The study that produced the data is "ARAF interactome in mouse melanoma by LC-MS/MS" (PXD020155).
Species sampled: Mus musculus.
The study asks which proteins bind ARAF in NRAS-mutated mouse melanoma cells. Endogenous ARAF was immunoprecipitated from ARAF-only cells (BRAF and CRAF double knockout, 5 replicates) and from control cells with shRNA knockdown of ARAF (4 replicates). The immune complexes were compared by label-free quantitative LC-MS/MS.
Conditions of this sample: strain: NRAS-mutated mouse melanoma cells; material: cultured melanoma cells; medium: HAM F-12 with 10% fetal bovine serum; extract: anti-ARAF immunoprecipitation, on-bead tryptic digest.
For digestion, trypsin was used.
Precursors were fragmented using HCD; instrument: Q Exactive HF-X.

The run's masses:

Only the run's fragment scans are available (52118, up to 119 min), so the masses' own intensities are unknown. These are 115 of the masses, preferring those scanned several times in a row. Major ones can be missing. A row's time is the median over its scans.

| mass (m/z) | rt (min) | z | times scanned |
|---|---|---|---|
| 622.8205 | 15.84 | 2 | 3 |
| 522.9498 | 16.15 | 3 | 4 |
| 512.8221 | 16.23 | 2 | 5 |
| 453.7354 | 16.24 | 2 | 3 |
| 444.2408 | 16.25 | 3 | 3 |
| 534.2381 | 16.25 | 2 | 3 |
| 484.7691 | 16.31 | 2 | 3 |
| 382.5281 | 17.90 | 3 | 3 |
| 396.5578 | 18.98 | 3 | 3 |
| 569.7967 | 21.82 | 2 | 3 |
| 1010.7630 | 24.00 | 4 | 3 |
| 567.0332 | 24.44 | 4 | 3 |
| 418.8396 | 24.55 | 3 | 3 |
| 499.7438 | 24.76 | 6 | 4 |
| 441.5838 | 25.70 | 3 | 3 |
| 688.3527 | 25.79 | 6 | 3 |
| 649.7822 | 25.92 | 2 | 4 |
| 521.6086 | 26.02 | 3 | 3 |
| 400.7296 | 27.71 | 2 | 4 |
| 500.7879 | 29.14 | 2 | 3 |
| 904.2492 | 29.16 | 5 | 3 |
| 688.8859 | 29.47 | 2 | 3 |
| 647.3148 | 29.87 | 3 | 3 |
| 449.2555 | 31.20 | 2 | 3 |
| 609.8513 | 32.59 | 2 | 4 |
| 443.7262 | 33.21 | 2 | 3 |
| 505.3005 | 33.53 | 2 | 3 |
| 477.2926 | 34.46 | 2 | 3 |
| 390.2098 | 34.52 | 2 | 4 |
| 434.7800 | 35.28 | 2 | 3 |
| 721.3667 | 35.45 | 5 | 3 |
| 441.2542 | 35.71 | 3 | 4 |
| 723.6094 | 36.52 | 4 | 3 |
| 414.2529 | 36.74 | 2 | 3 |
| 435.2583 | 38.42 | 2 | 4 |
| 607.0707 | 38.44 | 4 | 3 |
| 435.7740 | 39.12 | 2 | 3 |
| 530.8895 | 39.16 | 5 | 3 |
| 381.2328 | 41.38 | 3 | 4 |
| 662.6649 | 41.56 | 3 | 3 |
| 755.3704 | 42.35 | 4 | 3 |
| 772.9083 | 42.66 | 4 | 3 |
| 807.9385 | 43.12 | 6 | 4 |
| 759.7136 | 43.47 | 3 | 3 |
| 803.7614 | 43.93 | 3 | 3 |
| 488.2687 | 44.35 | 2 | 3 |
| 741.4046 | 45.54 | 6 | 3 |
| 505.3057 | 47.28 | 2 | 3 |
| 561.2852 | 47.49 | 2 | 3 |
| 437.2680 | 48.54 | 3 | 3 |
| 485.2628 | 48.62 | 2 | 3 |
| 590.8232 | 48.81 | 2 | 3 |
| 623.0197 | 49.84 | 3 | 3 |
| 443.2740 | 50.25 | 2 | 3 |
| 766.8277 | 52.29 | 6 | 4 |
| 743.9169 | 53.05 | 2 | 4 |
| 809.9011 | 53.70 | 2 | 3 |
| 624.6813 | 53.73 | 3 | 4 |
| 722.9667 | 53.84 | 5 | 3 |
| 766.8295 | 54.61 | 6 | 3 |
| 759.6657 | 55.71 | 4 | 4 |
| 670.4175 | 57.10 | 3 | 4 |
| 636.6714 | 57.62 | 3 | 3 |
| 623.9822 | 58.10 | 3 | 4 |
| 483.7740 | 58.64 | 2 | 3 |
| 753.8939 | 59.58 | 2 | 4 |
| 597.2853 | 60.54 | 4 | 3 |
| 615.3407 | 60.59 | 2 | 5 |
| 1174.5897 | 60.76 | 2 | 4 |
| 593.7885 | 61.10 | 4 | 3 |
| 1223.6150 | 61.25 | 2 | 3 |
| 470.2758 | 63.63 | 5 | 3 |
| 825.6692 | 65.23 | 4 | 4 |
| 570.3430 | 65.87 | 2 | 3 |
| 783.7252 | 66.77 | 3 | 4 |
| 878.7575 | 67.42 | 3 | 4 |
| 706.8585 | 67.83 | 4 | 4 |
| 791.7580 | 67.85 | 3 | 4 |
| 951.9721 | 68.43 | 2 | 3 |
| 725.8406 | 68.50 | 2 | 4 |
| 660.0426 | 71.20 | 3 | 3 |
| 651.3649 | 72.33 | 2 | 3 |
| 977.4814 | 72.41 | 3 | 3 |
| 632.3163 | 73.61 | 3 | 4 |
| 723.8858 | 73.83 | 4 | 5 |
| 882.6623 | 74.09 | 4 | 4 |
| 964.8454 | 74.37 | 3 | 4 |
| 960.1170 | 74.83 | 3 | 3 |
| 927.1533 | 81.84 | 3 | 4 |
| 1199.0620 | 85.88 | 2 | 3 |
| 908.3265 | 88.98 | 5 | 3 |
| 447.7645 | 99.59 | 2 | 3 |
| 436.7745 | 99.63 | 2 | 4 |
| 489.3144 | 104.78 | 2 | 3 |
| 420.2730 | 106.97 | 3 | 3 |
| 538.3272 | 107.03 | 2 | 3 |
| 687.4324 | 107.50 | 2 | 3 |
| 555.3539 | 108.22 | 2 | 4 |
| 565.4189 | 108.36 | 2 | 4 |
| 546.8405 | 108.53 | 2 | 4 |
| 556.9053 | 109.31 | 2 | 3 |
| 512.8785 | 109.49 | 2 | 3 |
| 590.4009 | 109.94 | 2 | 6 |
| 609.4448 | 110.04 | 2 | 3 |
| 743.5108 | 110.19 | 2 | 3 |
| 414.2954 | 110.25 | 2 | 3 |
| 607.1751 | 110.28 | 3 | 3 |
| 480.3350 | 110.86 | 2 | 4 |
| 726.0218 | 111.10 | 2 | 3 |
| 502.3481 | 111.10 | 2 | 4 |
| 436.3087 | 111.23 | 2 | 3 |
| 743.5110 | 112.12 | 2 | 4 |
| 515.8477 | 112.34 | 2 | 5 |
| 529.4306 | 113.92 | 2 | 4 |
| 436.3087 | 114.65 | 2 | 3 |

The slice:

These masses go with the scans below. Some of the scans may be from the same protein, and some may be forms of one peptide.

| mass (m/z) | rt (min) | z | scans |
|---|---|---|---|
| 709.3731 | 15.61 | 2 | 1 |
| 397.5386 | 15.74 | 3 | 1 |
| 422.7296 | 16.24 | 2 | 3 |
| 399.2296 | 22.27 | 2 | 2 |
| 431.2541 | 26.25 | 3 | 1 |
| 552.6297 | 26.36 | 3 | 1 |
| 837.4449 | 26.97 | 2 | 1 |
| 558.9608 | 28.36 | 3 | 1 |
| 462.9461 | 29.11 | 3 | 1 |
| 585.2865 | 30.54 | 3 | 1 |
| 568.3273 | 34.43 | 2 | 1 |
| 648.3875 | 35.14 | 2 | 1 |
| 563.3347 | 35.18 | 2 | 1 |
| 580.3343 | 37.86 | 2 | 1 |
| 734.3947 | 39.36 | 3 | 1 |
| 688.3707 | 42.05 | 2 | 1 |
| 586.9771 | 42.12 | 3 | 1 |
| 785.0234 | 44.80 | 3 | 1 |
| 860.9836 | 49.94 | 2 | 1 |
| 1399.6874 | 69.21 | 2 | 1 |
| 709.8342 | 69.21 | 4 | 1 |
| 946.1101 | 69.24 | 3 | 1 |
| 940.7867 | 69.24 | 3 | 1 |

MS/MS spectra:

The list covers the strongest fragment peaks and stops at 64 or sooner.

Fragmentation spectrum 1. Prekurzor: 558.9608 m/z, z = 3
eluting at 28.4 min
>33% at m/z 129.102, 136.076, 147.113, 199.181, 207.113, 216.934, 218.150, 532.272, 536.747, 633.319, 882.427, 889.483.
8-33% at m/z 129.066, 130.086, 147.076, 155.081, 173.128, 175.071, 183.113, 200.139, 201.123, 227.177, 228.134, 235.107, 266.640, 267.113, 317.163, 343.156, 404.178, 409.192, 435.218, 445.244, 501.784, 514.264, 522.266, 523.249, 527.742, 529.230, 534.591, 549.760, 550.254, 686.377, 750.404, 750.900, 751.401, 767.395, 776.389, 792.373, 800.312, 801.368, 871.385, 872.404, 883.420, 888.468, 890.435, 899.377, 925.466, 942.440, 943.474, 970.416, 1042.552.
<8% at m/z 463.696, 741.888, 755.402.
Matches: {"SSQ[Deamidated]VRPVSTVTPGSSGK": "98%"}
Source protein: Treacle protein (Tcof1, O08784)
Identified fragments: 147.113 y1, 435.218 y5, 532.272 y6, 266.640 y6 2+, 633.319 y7, 317.163 y7 2+, 686.377 y14 2+, 750.900 y15 2+, 175.071 b2, 755.402 b7, 943.474 b9, 1042.552 b10, 129.102 y1-H2O, 130.086 y1-NH3, 514.264 y6-H2O, 741.888 y15-H2O 2+, 925.466 b9-H2O, 147.076 a2, 751.401 y15 2+ M+1

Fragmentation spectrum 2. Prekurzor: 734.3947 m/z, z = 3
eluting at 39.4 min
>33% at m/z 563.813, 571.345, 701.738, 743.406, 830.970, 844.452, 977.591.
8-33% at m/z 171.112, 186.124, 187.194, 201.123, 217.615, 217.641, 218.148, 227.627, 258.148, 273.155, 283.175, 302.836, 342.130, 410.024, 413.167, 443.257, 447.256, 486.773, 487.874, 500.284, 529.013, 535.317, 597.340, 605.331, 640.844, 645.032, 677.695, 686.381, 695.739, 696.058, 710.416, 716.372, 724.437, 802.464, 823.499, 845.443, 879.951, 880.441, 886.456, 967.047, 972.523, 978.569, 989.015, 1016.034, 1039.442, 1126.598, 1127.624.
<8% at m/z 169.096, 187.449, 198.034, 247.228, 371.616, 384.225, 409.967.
Matches: {"GISGKGPILAT[Phospho]PGKTGPAATQAK": "98%"}
Source protein: Treacle protein (Tcof1, O08784)
Identified fragments: 218.148 y2, 447.256 y4, 686.381 y7, 743.406 y8, 844.452 y9, 486.773 y10 2+, 563.813 y12 2+, 879.951 y18 2+, 972.523 y20 2+, 1016.034 y21 2+, 677.695 y21 3+, 171.112 b2, 258.148 b3, 443.257 b5, 500.284 b6, 597.340 b7, 710.416 b8, 823.499 b9, 201.123 y2-NH3, 605.331 y13-H3PO4 2+, 640.844 y14-H3PO4 2+, 802.464 y17-H3PO4 2+, 830.970 y18-H3PO4 2+, 967.047 y21-H3PO4 2+, 977.591 b11-H3PO4, 701.738 prec-H3PO4 3+, 169.096 int. PA, 186.124 int. GK, 273.155 int. SGK, 283.175 int. KGP, 384.225 int. PGKT

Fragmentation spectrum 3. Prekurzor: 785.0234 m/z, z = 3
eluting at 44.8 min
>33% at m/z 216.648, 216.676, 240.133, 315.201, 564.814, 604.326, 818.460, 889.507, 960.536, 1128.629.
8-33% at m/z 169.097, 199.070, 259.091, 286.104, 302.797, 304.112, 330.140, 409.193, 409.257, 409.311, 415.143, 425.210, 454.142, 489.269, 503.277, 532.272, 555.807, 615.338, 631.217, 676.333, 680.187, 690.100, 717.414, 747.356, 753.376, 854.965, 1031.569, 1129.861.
Matches: {"SSEESESDSGETPAAATLTTSPAK": "90%"}
Source protein: Treacle protein (Tcof1, O08784)
Identified fragments: 315.201 y3, 503.277 y5, 604.326 y6, 717.414 y7, 818.460 y8, 889.507 y9, 960.536 y10, 1031.569 y11, 1128.629 y12, 564.814 y12 2+, 615.338 y13 2+, 304.112 b3, 555.807 y12-H2O 2+, 286.104 b3-H2O, 415.143 b4-H2O, 631.217 b6-H2O, 169.097 int. PA, 240.133 int. PAA, 259.091 int. EE

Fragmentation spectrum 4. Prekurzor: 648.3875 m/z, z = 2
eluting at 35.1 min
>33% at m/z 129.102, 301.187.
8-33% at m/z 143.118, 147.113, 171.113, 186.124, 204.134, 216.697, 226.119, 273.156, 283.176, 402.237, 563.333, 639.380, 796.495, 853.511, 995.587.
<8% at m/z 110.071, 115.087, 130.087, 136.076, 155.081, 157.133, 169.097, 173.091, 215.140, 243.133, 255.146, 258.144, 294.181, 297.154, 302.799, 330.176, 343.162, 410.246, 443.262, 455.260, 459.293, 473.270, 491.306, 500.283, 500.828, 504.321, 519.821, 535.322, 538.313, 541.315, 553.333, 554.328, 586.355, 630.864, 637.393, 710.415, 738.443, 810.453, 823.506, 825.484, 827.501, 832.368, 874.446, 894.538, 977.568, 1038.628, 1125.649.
Relative to scan 2, the neutral mass is about 905.40 Da lighter. Recurring here: that scan's b2, b3, b5, b6, b8 and b9. Moved by the same mass, divided by the ion's charge: scan 2's y20 2+ to 519.821 (y11 2+ here), y21 2+ to 563.333 (y12 2+ here).
Matches: {"GISGKGPILATPGK": "99%"}
Source protein: Treacle protein (Tcof1, O08784)
Identified fragments: 147.113 y1, 204.134 y2, 301.187 y3, 402.237 y4, 473.270 y5, 586.355 y6, 796.495 y8, 853.511 y9, 491.306 y10 2+, 1038.628 y11, 519.821 y11 2+, 1125.649 y12, 563.333 y12 2+, 171.113 b2, 258.144 b3, 443.262 b5, 500.283 b6, 710.415 b8, 823.506 b9, 894.538 b10, 995.587 b11, 129.102 y1-H2O, 130.087 y1-NH3, 186.124 y2-H2O, 283.176 y3-H2O, 455.260 y5-H2O, 554.328 y12-H2O 2+, 297.154 b4-H2O, 977.568 b11-H2O, 538.313 b12-NH3 2+, 143.118 a2, 639.380 prec-H2O 2+, 155.081 int. GP, 173.091 int. AT, 255.146 int. SGK-H2O, 273.156 int. SGK, 330.176 int. SGKG

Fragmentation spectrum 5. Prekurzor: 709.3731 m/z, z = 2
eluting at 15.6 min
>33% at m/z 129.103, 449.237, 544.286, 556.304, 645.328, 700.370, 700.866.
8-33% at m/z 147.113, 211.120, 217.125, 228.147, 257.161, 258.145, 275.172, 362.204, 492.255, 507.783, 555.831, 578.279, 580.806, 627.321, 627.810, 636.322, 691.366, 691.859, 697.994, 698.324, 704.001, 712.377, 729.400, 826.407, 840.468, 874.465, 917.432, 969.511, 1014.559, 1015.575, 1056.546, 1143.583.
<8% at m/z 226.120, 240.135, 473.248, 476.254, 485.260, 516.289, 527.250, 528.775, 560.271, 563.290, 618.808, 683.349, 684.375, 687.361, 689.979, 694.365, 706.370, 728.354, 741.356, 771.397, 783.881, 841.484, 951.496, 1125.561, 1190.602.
Matches: {"ARGTSAPAKESSQK": "99%"}
Source protein: Treacle protein (Tcof1, O08784)
Identified fragments: 147.113 y1, 275.172 y2, 362.204 y3, 449.237 y4, 578.279 y5, 706.370 y6, 874.465 y8, 1190.602 y12, 228.147 b2, 473.248 b5, 544.286 b6, 712.377 b8, 840.468 b9, 969.511 b10, 485.260 b10 2+, 1056.546 b11, 528.775 b11 2+, 1143.583 b12, 636.322 b13 2+, 129.103 y1-H2O, 257.161 y2-H2O, 258.145 y2-NH3, 560.271 y5-H2O, 211.120 b2-NH3, 694.365 b8-H2O, 951.496 b10-H2O, 476.254 b10-H2O 2+, 1125.561 b12-H2O, 563.290 b12-H2O 2+, 627.321 b13-H2O 2+, 627.810 b13-NH3 2+, 516.289 a6, 700.370 prec-H2O 2+, 700.866 prec-NH3 2+, 240.135 int. APA

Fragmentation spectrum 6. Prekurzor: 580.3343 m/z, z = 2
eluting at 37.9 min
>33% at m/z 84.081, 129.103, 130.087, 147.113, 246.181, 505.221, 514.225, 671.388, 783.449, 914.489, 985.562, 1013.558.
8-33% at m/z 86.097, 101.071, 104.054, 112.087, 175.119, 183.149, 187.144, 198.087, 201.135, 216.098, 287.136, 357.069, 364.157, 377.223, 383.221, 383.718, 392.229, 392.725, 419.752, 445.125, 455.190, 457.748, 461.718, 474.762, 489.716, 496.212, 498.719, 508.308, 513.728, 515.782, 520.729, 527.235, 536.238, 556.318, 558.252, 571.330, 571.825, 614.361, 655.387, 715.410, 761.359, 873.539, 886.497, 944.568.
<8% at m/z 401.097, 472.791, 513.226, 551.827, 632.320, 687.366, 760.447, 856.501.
Matches: {"GSAALRVQMVK": "99%"}
Source protein: Treacle protein (Tcof1, O08784)
Identified fragments: 147.113 y1, 246.181 y2, 377.223 y3, 760.447 y6, 873.539 y7, 944.568 y8, 472.791 y8 2+, 508.308 y9 2+, 551.827 y10 2+, 216.098 b3, 287.136 b4, 556.318 b6, 655.387 b7, 783.449 b8, 392.229 b8 2+, 914.489 b9, 457.748 b9 2+, 1013.558 b10, 129.103 y1-H2O, 130.087 y1-NH3, 856.501 y7-NH3, 198.087 b3-H2O, 383.221 b8-H2O 2+, 383.718 b8-NH3 2+, 886.497 a9, 985.562 a10, 571.330 prec-H2O 2+, 571.825 prec-NH3 2+, 84.081 imm K-NH3, 86.097 imm L/I, 101.071 imm Q, 104.054 imm M, 112.087 imm R-NH3

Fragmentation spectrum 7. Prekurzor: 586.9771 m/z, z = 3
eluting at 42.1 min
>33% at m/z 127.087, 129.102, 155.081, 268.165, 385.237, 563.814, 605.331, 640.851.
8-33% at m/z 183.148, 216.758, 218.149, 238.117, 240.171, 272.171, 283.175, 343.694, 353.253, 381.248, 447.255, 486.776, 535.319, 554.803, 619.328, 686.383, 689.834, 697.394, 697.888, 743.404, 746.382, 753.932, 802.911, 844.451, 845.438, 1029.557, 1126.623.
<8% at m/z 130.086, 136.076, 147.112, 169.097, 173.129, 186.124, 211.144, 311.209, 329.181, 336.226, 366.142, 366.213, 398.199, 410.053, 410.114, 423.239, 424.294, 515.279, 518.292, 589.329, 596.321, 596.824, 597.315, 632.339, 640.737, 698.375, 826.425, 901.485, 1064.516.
Compared with scan 2, the neutral mass is about 442.25 Da lighter. The peaks in common include scan 2's y2, y4, y7, y8, y9, y10 2+ and y12 2+. Moved by the same mass: that scan's b7 to 155.081 (b2 here), b8 to 268.165 (b3 here), b9 to 381.248 (b4 here).
Matches: {"GPILAT[Phospho]PGKTGPAATQAK": "99%"}
Source protein: Treacle protein (Tcof1, O08784)
Identified fragments: 147.112 y1, 218.149 y2, 447.255 y4, 518.292 y5, 589.329 y6, 686.383 y7, 343.694 y7 2+, 743.404 y8, 844.451 y9, 486.776 y10 2+, 1029.557 y11, 1126.623 y12, 563.814 y12 2+, 689.834 y14 2+, 746.382 y15 2+, 155.081 b2, 268.165 b3, 381.248 b4, 129.102 y1-H2O, 130.086 y1-NH3, 329.181 y3-NH3, 554.803 y12-H2O 2+, 605.331 y13-H3PO4 2+, 640.851 y14-H3PO4 2+, 697.394 y15-H3PO4 2+, 753.932 y16-H3PO4 2+, 535.319 b6-H3PO4, 127.087 a2, 240.171 a3, 353.253 a4, 169.097 int. PA, 183.148 int. PI-CO, 186.124 int. GK, 211.144 int. PI, 283.175 int. PGK, 366.142 int. LAT[Phospho]

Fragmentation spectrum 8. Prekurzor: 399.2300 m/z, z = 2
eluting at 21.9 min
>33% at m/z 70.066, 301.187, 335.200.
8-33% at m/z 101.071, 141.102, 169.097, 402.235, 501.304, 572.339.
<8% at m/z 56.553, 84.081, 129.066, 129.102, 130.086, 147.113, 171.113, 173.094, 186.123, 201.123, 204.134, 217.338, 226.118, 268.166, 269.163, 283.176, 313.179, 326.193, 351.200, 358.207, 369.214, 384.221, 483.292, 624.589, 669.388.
Matches: {"GAPAVTPGK": "99%"}
Source protein: Treacle protein (Tcof1, O08784)
Identified fragments: 147.113 y1, 204.134 y2, 301.187 y3, 402.235 y4, 501.304 y5, 572.339 y6, 669.388 y7, 335.200 y7 2+, 129.066 b2, 226.118 b3, 129.102 y1-H2O, 130.086 y1-NH3, 186.123 y2-H2O, 283.176 y3-H2O, 384.221 y4-H2O, 483.292 y5-H2O, 326.193 y7-H2O 2+, 101.071 a2, 141.102 int. AP-CO, 169.097 int. AP, 171.113 int. AV, 201.123 int. VT, 268.166 int. PAV, 369.214 int. PAVT, 70.066 imm P, 84.081 imm K-NH3

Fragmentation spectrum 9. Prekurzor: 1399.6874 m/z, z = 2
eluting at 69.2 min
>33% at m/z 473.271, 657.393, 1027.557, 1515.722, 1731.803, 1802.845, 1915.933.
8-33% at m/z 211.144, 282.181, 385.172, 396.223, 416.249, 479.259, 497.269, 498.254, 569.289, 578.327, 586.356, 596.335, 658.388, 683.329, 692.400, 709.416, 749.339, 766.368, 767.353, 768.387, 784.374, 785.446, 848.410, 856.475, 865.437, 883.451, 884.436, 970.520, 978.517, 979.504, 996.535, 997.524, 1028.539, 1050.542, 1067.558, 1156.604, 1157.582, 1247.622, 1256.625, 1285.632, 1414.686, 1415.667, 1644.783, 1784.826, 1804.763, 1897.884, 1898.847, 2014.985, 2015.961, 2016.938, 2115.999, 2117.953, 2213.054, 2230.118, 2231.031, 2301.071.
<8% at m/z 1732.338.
Matches: {"SAEPLANTVLASETEEEGNAQALGPTAK": "99%"}
Source protein: Treacle protein (Tcof1, O08784)
Identified fragments: 416.249 y4, 473.271 y5, 586.356 y6, 657.393 y7, 785.446 y8, 856.475 y9, 970.520 y10, 1027.557 y11, 1156.604 y12, 1285.632 y13, 1414.686 y14, 1515.722 y15, 1644.783 y16, 1731.803 y17, 1802.845 y18, 1915.933 y19, 2014.985 y20, 2115.999 y21, 2230.118 y22, 385.172 b4, 498.254 b5, 569.289 b6, 683.329 b7, 784.374 b8, 883.451 b9, 996.535 b10, 1067.558 b11, 2213.054 b22, 1784.826 y18-H2O, 1897.884 y19-H2O, 1247.622 y25-NH3 2+, 766.368 b8-H2O, 767.353 b8-NH3, 865.437 b9-H2O, 978.517 b10-H2O, 979.504 b10-NH3, 1050.542 b11-NH3, 211.144 int. PL, 282.181 int. PLA, 396.223 int. PLAN, 497.269 int. PLANT, 596.335 int. PLANTV

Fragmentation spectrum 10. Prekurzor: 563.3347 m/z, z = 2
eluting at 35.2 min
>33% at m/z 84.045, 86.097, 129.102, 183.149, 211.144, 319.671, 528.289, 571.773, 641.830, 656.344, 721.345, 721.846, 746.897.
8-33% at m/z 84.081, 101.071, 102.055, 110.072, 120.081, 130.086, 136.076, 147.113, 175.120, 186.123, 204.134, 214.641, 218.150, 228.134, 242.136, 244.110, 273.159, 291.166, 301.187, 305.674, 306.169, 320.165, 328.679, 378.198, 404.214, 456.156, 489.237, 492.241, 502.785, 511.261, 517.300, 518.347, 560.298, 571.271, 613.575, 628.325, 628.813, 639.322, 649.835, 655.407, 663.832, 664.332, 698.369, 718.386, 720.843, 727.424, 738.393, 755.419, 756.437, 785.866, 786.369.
Matches: unassigned

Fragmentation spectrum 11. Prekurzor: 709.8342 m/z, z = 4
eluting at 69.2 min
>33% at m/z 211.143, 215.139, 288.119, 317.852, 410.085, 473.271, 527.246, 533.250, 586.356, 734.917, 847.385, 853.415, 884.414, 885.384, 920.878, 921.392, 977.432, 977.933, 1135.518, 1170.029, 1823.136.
Matches: {"SAEPLANTVLASETEEEGNAQALGPTAK + a calcium ion in place of two protons (+37.947 Da) (site open)": "40%"}
Source protein: Treacle protein (Tcof1, O08784), if the peptide is right
Identified fragments: 473.271 y5, 586.356 y6, 885.384 y17 2+, 977.432 y19 2+, 1170.029 y23 2+, 288.119 b3, 977.933 y19 2+ M+1

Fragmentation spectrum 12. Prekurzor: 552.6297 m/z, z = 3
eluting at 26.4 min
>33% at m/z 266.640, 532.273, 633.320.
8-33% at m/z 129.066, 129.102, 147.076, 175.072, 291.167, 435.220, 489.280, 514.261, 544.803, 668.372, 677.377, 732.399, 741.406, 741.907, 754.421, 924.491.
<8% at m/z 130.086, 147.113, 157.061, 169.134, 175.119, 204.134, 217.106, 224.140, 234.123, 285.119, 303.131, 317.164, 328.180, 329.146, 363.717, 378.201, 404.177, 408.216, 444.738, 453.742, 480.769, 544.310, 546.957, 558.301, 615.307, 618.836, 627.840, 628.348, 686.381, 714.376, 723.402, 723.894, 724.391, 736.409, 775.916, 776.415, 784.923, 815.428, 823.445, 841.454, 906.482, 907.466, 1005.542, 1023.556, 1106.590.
Compared with scan 1, the neutral mass is about 18.99 Da lighter. The peaks in common include scan 1's b2, y1, y5, y6, y6 2+, y7 and y7 2+. Moved by the same mass, divided by the ion's charge: scan 1's b9 to 924.491, b10 to 1023.556, y15 2+ to 741.406.
Matches: {"SSQVRPVST[Dehydrated]VTPGSSGK": "90%"}
Source protein: Treacle protein (Tcof1, O08784)
Identified fragments: 147.113 y1, 204.134 y2, 291.167 y3, 378.201 y4, 435.220 y5, 532.273 y6, 266.640 y6 2+, 633.320 y7, 317.164 y7 2+, 815.428 y9, 408.216 y9 2+, 627.840 y13 2+, 677.377 y14 2+, 741.406 y15 2+, 784.923 y16 2+, 175.072 b2, 303.131 b3, 558.301 b5, 328.180 b6 2+, 754.421 b7, 841.454 b8, 924.491 b9, 1023.556 b10, 129.102 y1-H2O, 130.086 y1-NH3, 514.261 y6-H2O, 615.307 y7-H2O, 714.376 y8-H2O, 618.836 y13-H2O 2+, 668.372 y14-H2O 2+, 775.916 y16-H2O 2+, 776.415 y16-NH3 2+, 157.061 b2-H2O, 285.119 b3-H2O, 736.409 b7-H2O, 823.445 b8-H2O, 906.482 b9-H2O, 907.466 b9-NH3, 453.742 b9-H2O 2+, 1005.542 b10-H2O, 1106.590 b11-H2O, 147.076 a2, 546.957 prec-NH3 3+, 329.146 int. PGSS, 741.907 y15 2+ M+1

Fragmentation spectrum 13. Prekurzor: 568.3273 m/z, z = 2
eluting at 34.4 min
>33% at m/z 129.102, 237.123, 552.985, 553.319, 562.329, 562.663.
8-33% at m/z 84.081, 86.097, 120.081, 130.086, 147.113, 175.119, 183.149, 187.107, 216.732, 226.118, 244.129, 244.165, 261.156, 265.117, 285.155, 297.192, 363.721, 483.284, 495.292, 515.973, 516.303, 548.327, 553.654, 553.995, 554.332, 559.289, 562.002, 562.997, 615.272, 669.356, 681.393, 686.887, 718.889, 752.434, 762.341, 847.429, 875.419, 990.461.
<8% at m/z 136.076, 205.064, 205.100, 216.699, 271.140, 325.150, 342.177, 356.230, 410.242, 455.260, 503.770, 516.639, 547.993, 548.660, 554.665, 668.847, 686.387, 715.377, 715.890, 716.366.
Matches: {"LGNVAPTPAKPA": "80%"}
Source protein: Treacle protein (Tcof1, O08784), if the peptide is right
Identified fragments: 187.107 y2, 681.393 y7, 752.434 y8, 285.155 b3, 455.260 b5, 297.192 y3-H2O, 84.081 imm K-NH3, 86.097 imm L/I

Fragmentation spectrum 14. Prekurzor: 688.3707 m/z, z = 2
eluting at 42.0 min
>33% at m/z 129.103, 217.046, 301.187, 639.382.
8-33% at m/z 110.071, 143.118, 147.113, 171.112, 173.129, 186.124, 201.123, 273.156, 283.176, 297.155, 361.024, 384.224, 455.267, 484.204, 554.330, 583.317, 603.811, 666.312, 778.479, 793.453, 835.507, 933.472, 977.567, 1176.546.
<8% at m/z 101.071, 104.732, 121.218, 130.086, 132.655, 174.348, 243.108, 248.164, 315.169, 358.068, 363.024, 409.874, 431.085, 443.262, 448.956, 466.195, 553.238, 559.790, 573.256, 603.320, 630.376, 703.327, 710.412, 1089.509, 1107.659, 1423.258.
Relative to scan 4, the neutral mass is about 79.97 Da heavier. The peaks in common include that scan's b2, b5, b8, y1 and y3. Shifted by that mass, divided by the ion's charge: that scan's y5 to 553.238, y6 to 666.312, y9 to 933.472, y12 2+ to 603.320.
Matches: {"GISGKGPILAT[Phospho]PGK": "99%"}
Source protein: Treacle protein (Tcof1, O08784)
Identified fragments: 147.113 y1, 301.187 y3, 553.238 y5, 666.312 y6, 933.472 y9, 603.320 y12 2+, 171.112 b2, 315.169 b4, 443.262 b5, 710.412 b8, 129.103 y1-H2O, 130.086 y1-NH3, 186.124 y2-H2O, 283.176 y3-H2O, 384.224 y4-H3PO4, 455.267 y5-H3PO4, 778.479 y8-H3PO4, 835.507 y9-H3PO4, 1107.659 y12-H3PO4, 554.330 y12-H3PO4 2+, 297.155 b4-H2O, 977.567 b11-H3PO4, 143.118 a2, 639.382 prec-H3PO4 2+, 173.129 int. IS-CO, 201.123 int. IS, 273.156 int. SGK

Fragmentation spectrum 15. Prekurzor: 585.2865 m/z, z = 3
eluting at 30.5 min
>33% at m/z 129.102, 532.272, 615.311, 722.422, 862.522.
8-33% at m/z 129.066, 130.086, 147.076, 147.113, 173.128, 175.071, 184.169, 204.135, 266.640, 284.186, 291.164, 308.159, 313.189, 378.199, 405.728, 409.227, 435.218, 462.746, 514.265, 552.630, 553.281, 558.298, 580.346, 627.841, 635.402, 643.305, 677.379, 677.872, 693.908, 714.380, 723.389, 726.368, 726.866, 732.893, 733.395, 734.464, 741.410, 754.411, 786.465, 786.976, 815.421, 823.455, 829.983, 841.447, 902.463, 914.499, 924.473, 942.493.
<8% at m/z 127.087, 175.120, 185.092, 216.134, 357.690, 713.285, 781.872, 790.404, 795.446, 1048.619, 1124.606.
Compared with scan 1, the neutral mass is about 78.98 Da heavier. Recurring here: scan 1's b2, y1, y5, y6 and y6 2+. Moved by the same mass, divided by the ion's charge: that scan's y15 2+ to 790.404.
Matches: {"SSQVRPVSTVT[Phospho]PGSSGK": "99%"}
Source protein: Treacle protein (Tcof1, O08784)
Identified fragments: 147.113 y1, 204.135 y2, 291.164 y3, 378.199 y4, 435.218 y5, 532.272 y6, 266.640 y6 2+, 713.285 y7, 726.368 y14 2+, 790.404 y15 2+, 175.071 b2, 558.298 b5, 754.411 b7, 841.447 b8, 942.493 b9, 129.102 y1-H2O, 130.086 y1-NH3, 514.265 y6-H2O, 615.311 y7-H3PO4, 308.159 y7-H3PO4 2+, 714.380 y8-H3PO4, 357.690 y8-H3PO4 2+, 815.421 y9-H3PO4, 902.463 y10-H3PO4, 627.841 y13-H3PO4 2+, 677.379 y14-H3PO4 2+, 741.410 y15-H3PO4 2+, 781.872 y15-NH3 2+, 823.455 b8-H2O, 924.473 b9-H2O, 462.746 b9-H2O 2+, 1124.606 b11-H3PO4, 726.866 b15-H3PO4 2+, 147.076 a2, 914.499 a9, 552.630 prec-H3PO4 3+

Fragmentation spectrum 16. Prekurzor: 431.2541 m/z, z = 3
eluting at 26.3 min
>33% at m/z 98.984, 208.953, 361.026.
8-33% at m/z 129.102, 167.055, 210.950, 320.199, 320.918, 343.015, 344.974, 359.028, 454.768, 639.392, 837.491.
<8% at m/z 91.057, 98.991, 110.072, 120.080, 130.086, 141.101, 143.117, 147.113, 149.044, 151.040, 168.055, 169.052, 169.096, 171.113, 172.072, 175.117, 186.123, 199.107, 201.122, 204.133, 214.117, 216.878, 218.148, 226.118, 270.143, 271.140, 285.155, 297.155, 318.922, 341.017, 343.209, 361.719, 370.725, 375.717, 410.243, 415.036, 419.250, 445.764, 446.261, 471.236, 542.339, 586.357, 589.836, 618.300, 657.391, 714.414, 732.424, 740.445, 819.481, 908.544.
Matches: {"LGNVAPTPAKPAR": "99%"}
Source protein: Treacle protein (Tcof1, O08784)
Identified fragments: 175.117 y1, 343.209 y3, 542.339 y5, 639.392 y6, 320.199 y6 2+, 740.445 y7, 370.725 y7 2+, 837.491 y8, 419.250 y8 2+, 454.768 y9 2+, 589.836 y12 2+, 171.113 b2, 285.155 b3, 361.719 y7-H2O 2+, 819.481 y8-H2O, 410.243 y8-H2O 2+, 445.764 y9-H2O 2+, 446.261 y9-NH3 2+, 143.117 a2, 270.143 int. APT, 271.140 int. GNV

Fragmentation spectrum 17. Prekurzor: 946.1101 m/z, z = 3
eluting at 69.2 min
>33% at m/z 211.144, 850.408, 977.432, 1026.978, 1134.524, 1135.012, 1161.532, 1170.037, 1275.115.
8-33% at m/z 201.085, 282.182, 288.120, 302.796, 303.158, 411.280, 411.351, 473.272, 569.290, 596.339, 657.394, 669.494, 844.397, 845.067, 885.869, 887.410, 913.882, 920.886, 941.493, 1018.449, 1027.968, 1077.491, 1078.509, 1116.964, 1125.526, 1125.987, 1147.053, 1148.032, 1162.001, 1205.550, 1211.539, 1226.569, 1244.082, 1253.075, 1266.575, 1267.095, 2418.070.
Matches: {"SAEPLANTVLASETEEEGNAQALGPTAK + a calcium ion in place of two protons (+37.947 Da) (site open)": "40%"}
Source protein: Treacle protein (Tcof1, O08784), if the peptide is right
Identified fragments: 473.272 y5, 657.394 y7, 920.886 y18 2+, 977.432 y19 2+, 1026.978 y20 2+, 1077.491 y21 2+, 1134.524 y22 2+, 1170.037 y23 2+, 1226.569 y24 2+, 1275.115 y25 2+, 850.408 y25 3+, 288.120 b3, 569.290 b6, 1018.449 y20-NH3 2+, 1125.526 y22-H2O 2+, 1125.987 y22-NH3 2+, 1161.532 y23-NH3 2+, 1266.575 y25-NH3 2+, 211.144 int. PL, 282.182 int. PLA, 596.339 int. PLANTV

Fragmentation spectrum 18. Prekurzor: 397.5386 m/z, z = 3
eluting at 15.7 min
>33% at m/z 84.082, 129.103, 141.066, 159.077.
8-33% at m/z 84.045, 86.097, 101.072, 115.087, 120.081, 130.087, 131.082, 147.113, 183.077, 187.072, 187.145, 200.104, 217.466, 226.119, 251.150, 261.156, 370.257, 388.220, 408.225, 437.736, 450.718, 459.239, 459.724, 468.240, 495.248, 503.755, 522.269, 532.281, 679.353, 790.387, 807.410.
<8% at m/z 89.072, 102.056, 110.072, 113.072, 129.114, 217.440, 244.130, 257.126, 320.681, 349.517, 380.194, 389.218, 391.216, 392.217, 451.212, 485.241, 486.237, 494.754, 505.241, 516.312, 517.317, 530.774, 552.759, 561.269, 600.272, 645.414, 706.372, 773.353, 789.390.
Relative to scan 5, the neutral mass is about 227.14 Da lighter. The peaks in common include that scan's y1 and y6. Moved by the same mass: that scan's b8 to 485.241 (b6 here).
Matches: {"GTSAPAKESSQK": "90%"}
Source protein: Treacle protein (Tcof1, O08784)
Identified fragments: 147.113 y1, 706.372 y6, 437.736 y8 2+, 159.077 b2, 485.241 b6, 129.103 y1-H2O, 130.087 y1-NH3, 141.066 b2-H2O, 131.082 a2, 84.045 imm E-H2O, 84.082 imm K-NH3, 101.072 imm Q, 102.056 imm E

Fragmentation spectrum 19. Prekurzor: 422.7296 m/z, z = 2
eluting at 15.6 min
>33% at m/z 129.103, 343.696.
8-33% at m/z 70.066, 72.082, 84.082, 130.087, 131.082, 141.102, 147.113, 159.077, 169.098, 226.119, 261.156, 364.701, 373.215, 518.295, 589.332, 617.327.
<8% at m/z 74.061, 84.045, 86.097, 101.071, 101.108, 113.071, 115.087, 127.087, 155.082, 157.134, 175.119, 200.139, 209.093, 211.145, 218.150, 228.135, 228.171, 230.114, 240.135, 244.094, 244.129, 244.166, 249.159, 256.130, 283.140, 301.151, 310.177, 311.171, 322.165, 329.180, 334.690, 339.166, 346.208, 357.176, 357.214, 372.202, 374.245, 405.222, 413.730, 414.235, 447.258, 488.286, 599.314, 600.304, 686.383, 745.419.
Relative to scan 7, the neutral mass is about 914.46 Da lighter. Recurring here: that scan's y1, y2, y4, y5, y6, y7 and y7 2+.
Matches: {"TGPAATQAK": "99%"}
Source protein: Treacle protein (Tcof1, O08784)
Identified fragments: 147.113 y1, 218.150 y2, 346.208 y3, 447.258 y4, 518.295 y5, 589.332 y6, 686.383 y7, 343.696 y7 2+, 159.077 b2, 256.130 b3, 129.103 y1-H2O, 130.087 y1-NH3, 200.139 y2-H2O, 329.180 y3-NH3, 334.690 y7-H2O 2+, 74.061 a1, 131.082 a2, 228.135 a3, 413.730 prec-H2O 2+, 226.119 int. GPA, 240.135 int. PAA, 244.129 int. AAT, 283.140 int. ATQ-H2O, 301.151 int. ATQ, 70.066 imm P, 84.045 imm Q-NH3, 84.082 imm K-NH3, 101.071 imm Q, 101.108 imm K

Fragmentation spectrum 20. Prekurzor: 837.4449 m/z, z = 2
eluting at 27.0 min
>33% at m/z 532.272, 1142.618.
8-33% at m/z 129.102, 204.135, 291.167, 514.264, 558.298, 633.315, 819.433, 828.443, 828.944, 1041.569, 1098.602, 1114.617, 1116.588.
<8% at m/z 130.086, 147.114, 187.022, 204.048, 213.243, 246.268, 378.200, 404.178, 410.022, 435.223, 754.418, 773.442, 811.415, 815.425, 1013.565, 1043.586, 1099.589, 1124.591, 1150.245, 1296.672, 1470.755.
Compared with scan 1, this peptide measures about 0.99 Da lighter. Recurring here: scan 1's y1, y5, y6 and y7. Shifted by that mass: that scan's b7 to 754.418, b10 to 1041.569.
Matches: {"SSQVRPVSTVTPGSSGK": "99%"}
Source protein: Treacle protein (Tcof1, O08784)
Identified fragments: 147.114 y1, 204.135 y2, 291.167 y3, 378.200 y4, 435.223 y5, 532.272 y6, 633.315 y7, 1116.588 y12, 558.298 b5, 754.418 b7, 1041.569 b10, 1142.618 b11, 1470.755 b15, 129.102 y1-H2O, 130.086 y1-NH3, 514.264 y6-H2O, 815.425 y9-H2O, 1124.591 b11-H2O, 1114.617 a11, 828.443 prec-H2O 2+, 828.944 prec-NH3 2+

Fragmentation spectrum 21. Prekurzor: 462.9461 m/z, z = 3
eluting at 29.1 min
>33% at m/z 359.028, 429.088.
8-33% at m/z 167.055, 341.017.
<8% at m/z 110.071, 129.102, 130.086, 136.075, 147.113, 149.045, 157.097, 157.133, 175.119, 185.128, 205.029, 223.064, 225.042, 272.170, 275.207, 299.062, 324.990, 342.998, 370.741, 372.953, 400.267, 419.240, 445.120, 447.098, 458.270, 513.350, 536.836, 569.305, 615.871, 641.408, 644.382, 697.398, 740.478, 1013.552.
Matches: {"VGSAALRVQMVKK": "90%"}
Source protein: Treacle protein (Tcof1, O08784)
Identified fragments: 147.113 y1, 275.207 y2, 536.836 y9 2+, 615.871 y11 2+, 644.382 y12 2+, 157.097 b2, 1013.552 b10, 130.086 y1-NH3, 129.102 a2

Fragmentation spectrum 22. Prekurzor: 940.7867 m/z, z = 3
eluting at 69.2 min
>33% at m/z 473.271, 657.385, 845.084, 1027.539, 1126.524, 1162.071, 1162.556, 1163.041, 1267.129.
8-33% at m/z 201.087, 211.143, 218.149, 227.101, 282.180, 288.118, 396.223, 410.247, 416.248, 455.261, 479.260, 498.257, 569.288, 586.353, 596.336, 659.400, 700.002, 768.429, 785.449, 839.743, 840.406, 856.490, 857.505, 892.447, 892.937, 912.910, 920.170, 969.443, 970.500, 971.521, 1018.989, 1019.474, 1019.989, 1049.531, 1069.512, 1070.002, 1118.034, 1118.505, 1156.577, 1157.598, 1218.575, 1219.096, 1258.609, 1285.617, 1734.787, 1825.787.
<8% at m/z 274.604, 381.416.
Relative to scan 9, the neutral mass is about 21.98 Da heavier. Recurring here: that scan's y4, y5, y6, y7, y8, y9, y11 and y13.
Matches: {"SAEPLANTVLASETEEEGNAQALGPTAK with a sodium ion in place of a proton (+21.982 Da) (unlocalised)": "90%"}
Source protein: Treacle protein (Tcof1, O08784)
Identified fragments: 218.149 y2, 416.248 y4, 473.271 y5, 586.353 y6, 657.385 y7, 785.449 y8, 856.490 y9, 1027.539 y11, 1156.577 y12, 1285.617 y13, 912.910 y18 2+, 969.443 y19 2+, 1018.989 y20 2+, 1069.512 y21 2+, 1126.524 y22 2+, 1162.071 y23 2+, 1218.575 y24 2+, 1267.129 y25 2+, 845.084 y25 3+, 288.118 b3, 498.257 b5, 569.288 b6, 455.261 y5-H2O, 768.429 y8-NH3, 1118.034 y22-NH3 2+, 1258.609 y25-NH3 2+, 201.087 int. AE, 211.143 int. PL, 227.101 int. EP, 282.180 int. PLA, 396.223 int. PLAN, 596.336 int. PLANTV

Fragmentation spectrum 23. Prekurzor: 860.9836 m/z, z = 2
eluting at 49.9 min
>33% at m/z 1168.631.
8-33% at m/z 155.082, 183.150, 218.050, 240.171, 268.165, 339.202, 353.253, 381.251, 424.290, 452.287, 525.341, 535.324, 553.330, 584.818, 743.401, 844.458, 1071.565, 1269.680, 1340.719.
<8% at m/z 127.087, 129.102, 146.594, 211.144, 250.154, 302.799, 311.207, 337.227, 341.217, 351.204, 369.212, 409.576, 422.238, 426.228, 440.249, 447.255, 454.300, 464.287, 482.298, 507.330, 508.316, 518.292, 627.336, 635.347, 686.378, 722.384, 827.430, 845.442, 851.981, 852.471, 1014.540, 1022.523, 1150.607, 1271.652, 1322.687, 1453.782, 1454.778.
Relative to scan 7, this peptide measures about 37.96 Da lighter. The peaks in common include that scan's b2, b3, b4, y4, y5, y7, y8 and y9.
Matches: {"GPILATPGK[Acetyl]TGPAATQAK": "90%"}
Source protein: Treacle protein (Tcof1, O08784)
Identified fragments: 447.255 y4, 518.292 y5, 686.378 y7, 743.401 y8, 844.458 y9, 1014.540 y10, 1071.565 y11, 1168.631 y12, 584.818 y12 2+, 1269.680 y13, 635.347 y13 2+, 1340.719 y14, 1453.782 y15, 155.082 b2, 268.165 b3, 381.251 b4, 452.287 b5, 553.330 b6, 129.102 y1-H2O, 827.430 y9-NH3, 1150.607 y12-H2O, 1322.687 y14-H2O, 250.154 b3-H2O, 535.324 b6-H2O, 127.087 a2, 240.171 a3, 353.253 a4, 424.290 a5, 525.341 a6, 851.981 prec-H2O 2+, 852.471 prec-NH3 2+, 183.150 int. PI-CO, 211.144 int. PI, 1454.778 y15 M+1

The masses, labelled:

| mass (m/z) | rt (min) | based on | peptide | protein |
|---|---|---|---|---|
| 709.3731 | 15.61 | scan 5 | ARGTSAPAKESSQK | Tcof1 |
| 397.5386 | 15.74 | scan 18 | GTSAPAKESSQK | Tcof1 |
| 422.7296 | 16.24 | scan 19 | TGPAATQAK | Tcof1 |
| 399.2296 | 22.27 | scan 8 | GAPAVTPGK | Tcof1 |
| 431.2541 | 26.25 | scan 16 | LGNVAPTPAKPAR | Tcof1 |
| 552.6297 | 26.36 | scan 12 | SSQVRPVST[Dehydrated]VTPGSSGK | Tcof1 |
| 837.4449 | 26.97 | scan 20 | SSQVRPVSTVTPGSSGK | Tcof1 |
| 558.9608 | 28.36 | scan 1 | SSQ[Deamidated]VRPVSTVTPGSSGK | Tcof1 |
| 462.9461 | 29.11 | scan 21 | VGSAALRVQMVKK | Tcof1 |
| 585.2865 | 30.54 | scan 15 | SSQVRPVSTVT[Phospho]PGSSGK | Tcof1 |
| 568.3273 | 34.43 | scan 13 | LGNVAPTPAKPA (uncertain) | Tcof1, if the peptide is right |
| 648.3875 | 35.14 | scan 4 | GISGKGPILATPGK | Tcof1 |
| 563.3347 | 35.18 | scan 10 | not assigned | - |
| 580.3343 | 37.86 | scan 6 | GSAALRVQMVK | Tcof1 |
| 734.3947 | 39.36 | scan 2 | GISGKGPILAT[Phospho]PGKTGPAATQAK | Tcof1 |
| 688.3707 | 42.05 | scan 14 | GISGKGPILAT[Phospho]PGK | Tcof1 |
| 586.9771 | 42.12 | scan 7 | GPILAT[Phospho]PGKTGPAATQAK | Tcof1 |
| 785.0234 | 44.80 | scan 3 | SSEESESDSGETPAAATLTTSPAK | Tcof1 |
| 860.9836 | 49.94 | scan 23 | GPILATPGK[Acetyl]TGPAATQAK | Tcof1 |
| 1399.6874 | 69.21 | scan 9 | SAEPLANTVLASETEEEGNAQALGPTAK | Tcof1 |
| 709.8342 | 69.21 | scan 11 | SAEPLANTVLASETEEEGNAQALGPTAK with a calcium ion in place of two protons (+37.947 Da) (unlocalised) (only a guess) | Tcof1, if the peptide is right |
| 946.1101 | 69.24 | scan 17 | SAEPLANTVLASETEEEGNAQALGPTAK plus a calcium ion in place of two protons (+37.947 Da), site not determined (only a guess) | Tcof1, if the peptide is right |
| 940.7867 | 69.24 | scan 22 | SAEPLANTVLASETEEEGNAQALGPTAK plus a sodium ion in place of a proton (+21.982 Da), site not determined | Tcof1 |

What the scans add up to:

- Scans 1, 2, 3, 4, 5, 6, 7, 8, 9, 12, 14, 15, 16, 18, 19, 20, 21, 22 and 23: 13 peptides of Treacle protein (Tcof1, O08784). These scans cover residues 158-185, 242-254, 314-336, 376-398, 413-436, 443-459 and 469-481 of its 1320 residues. Scans 11, 13 and 17 may belong here too.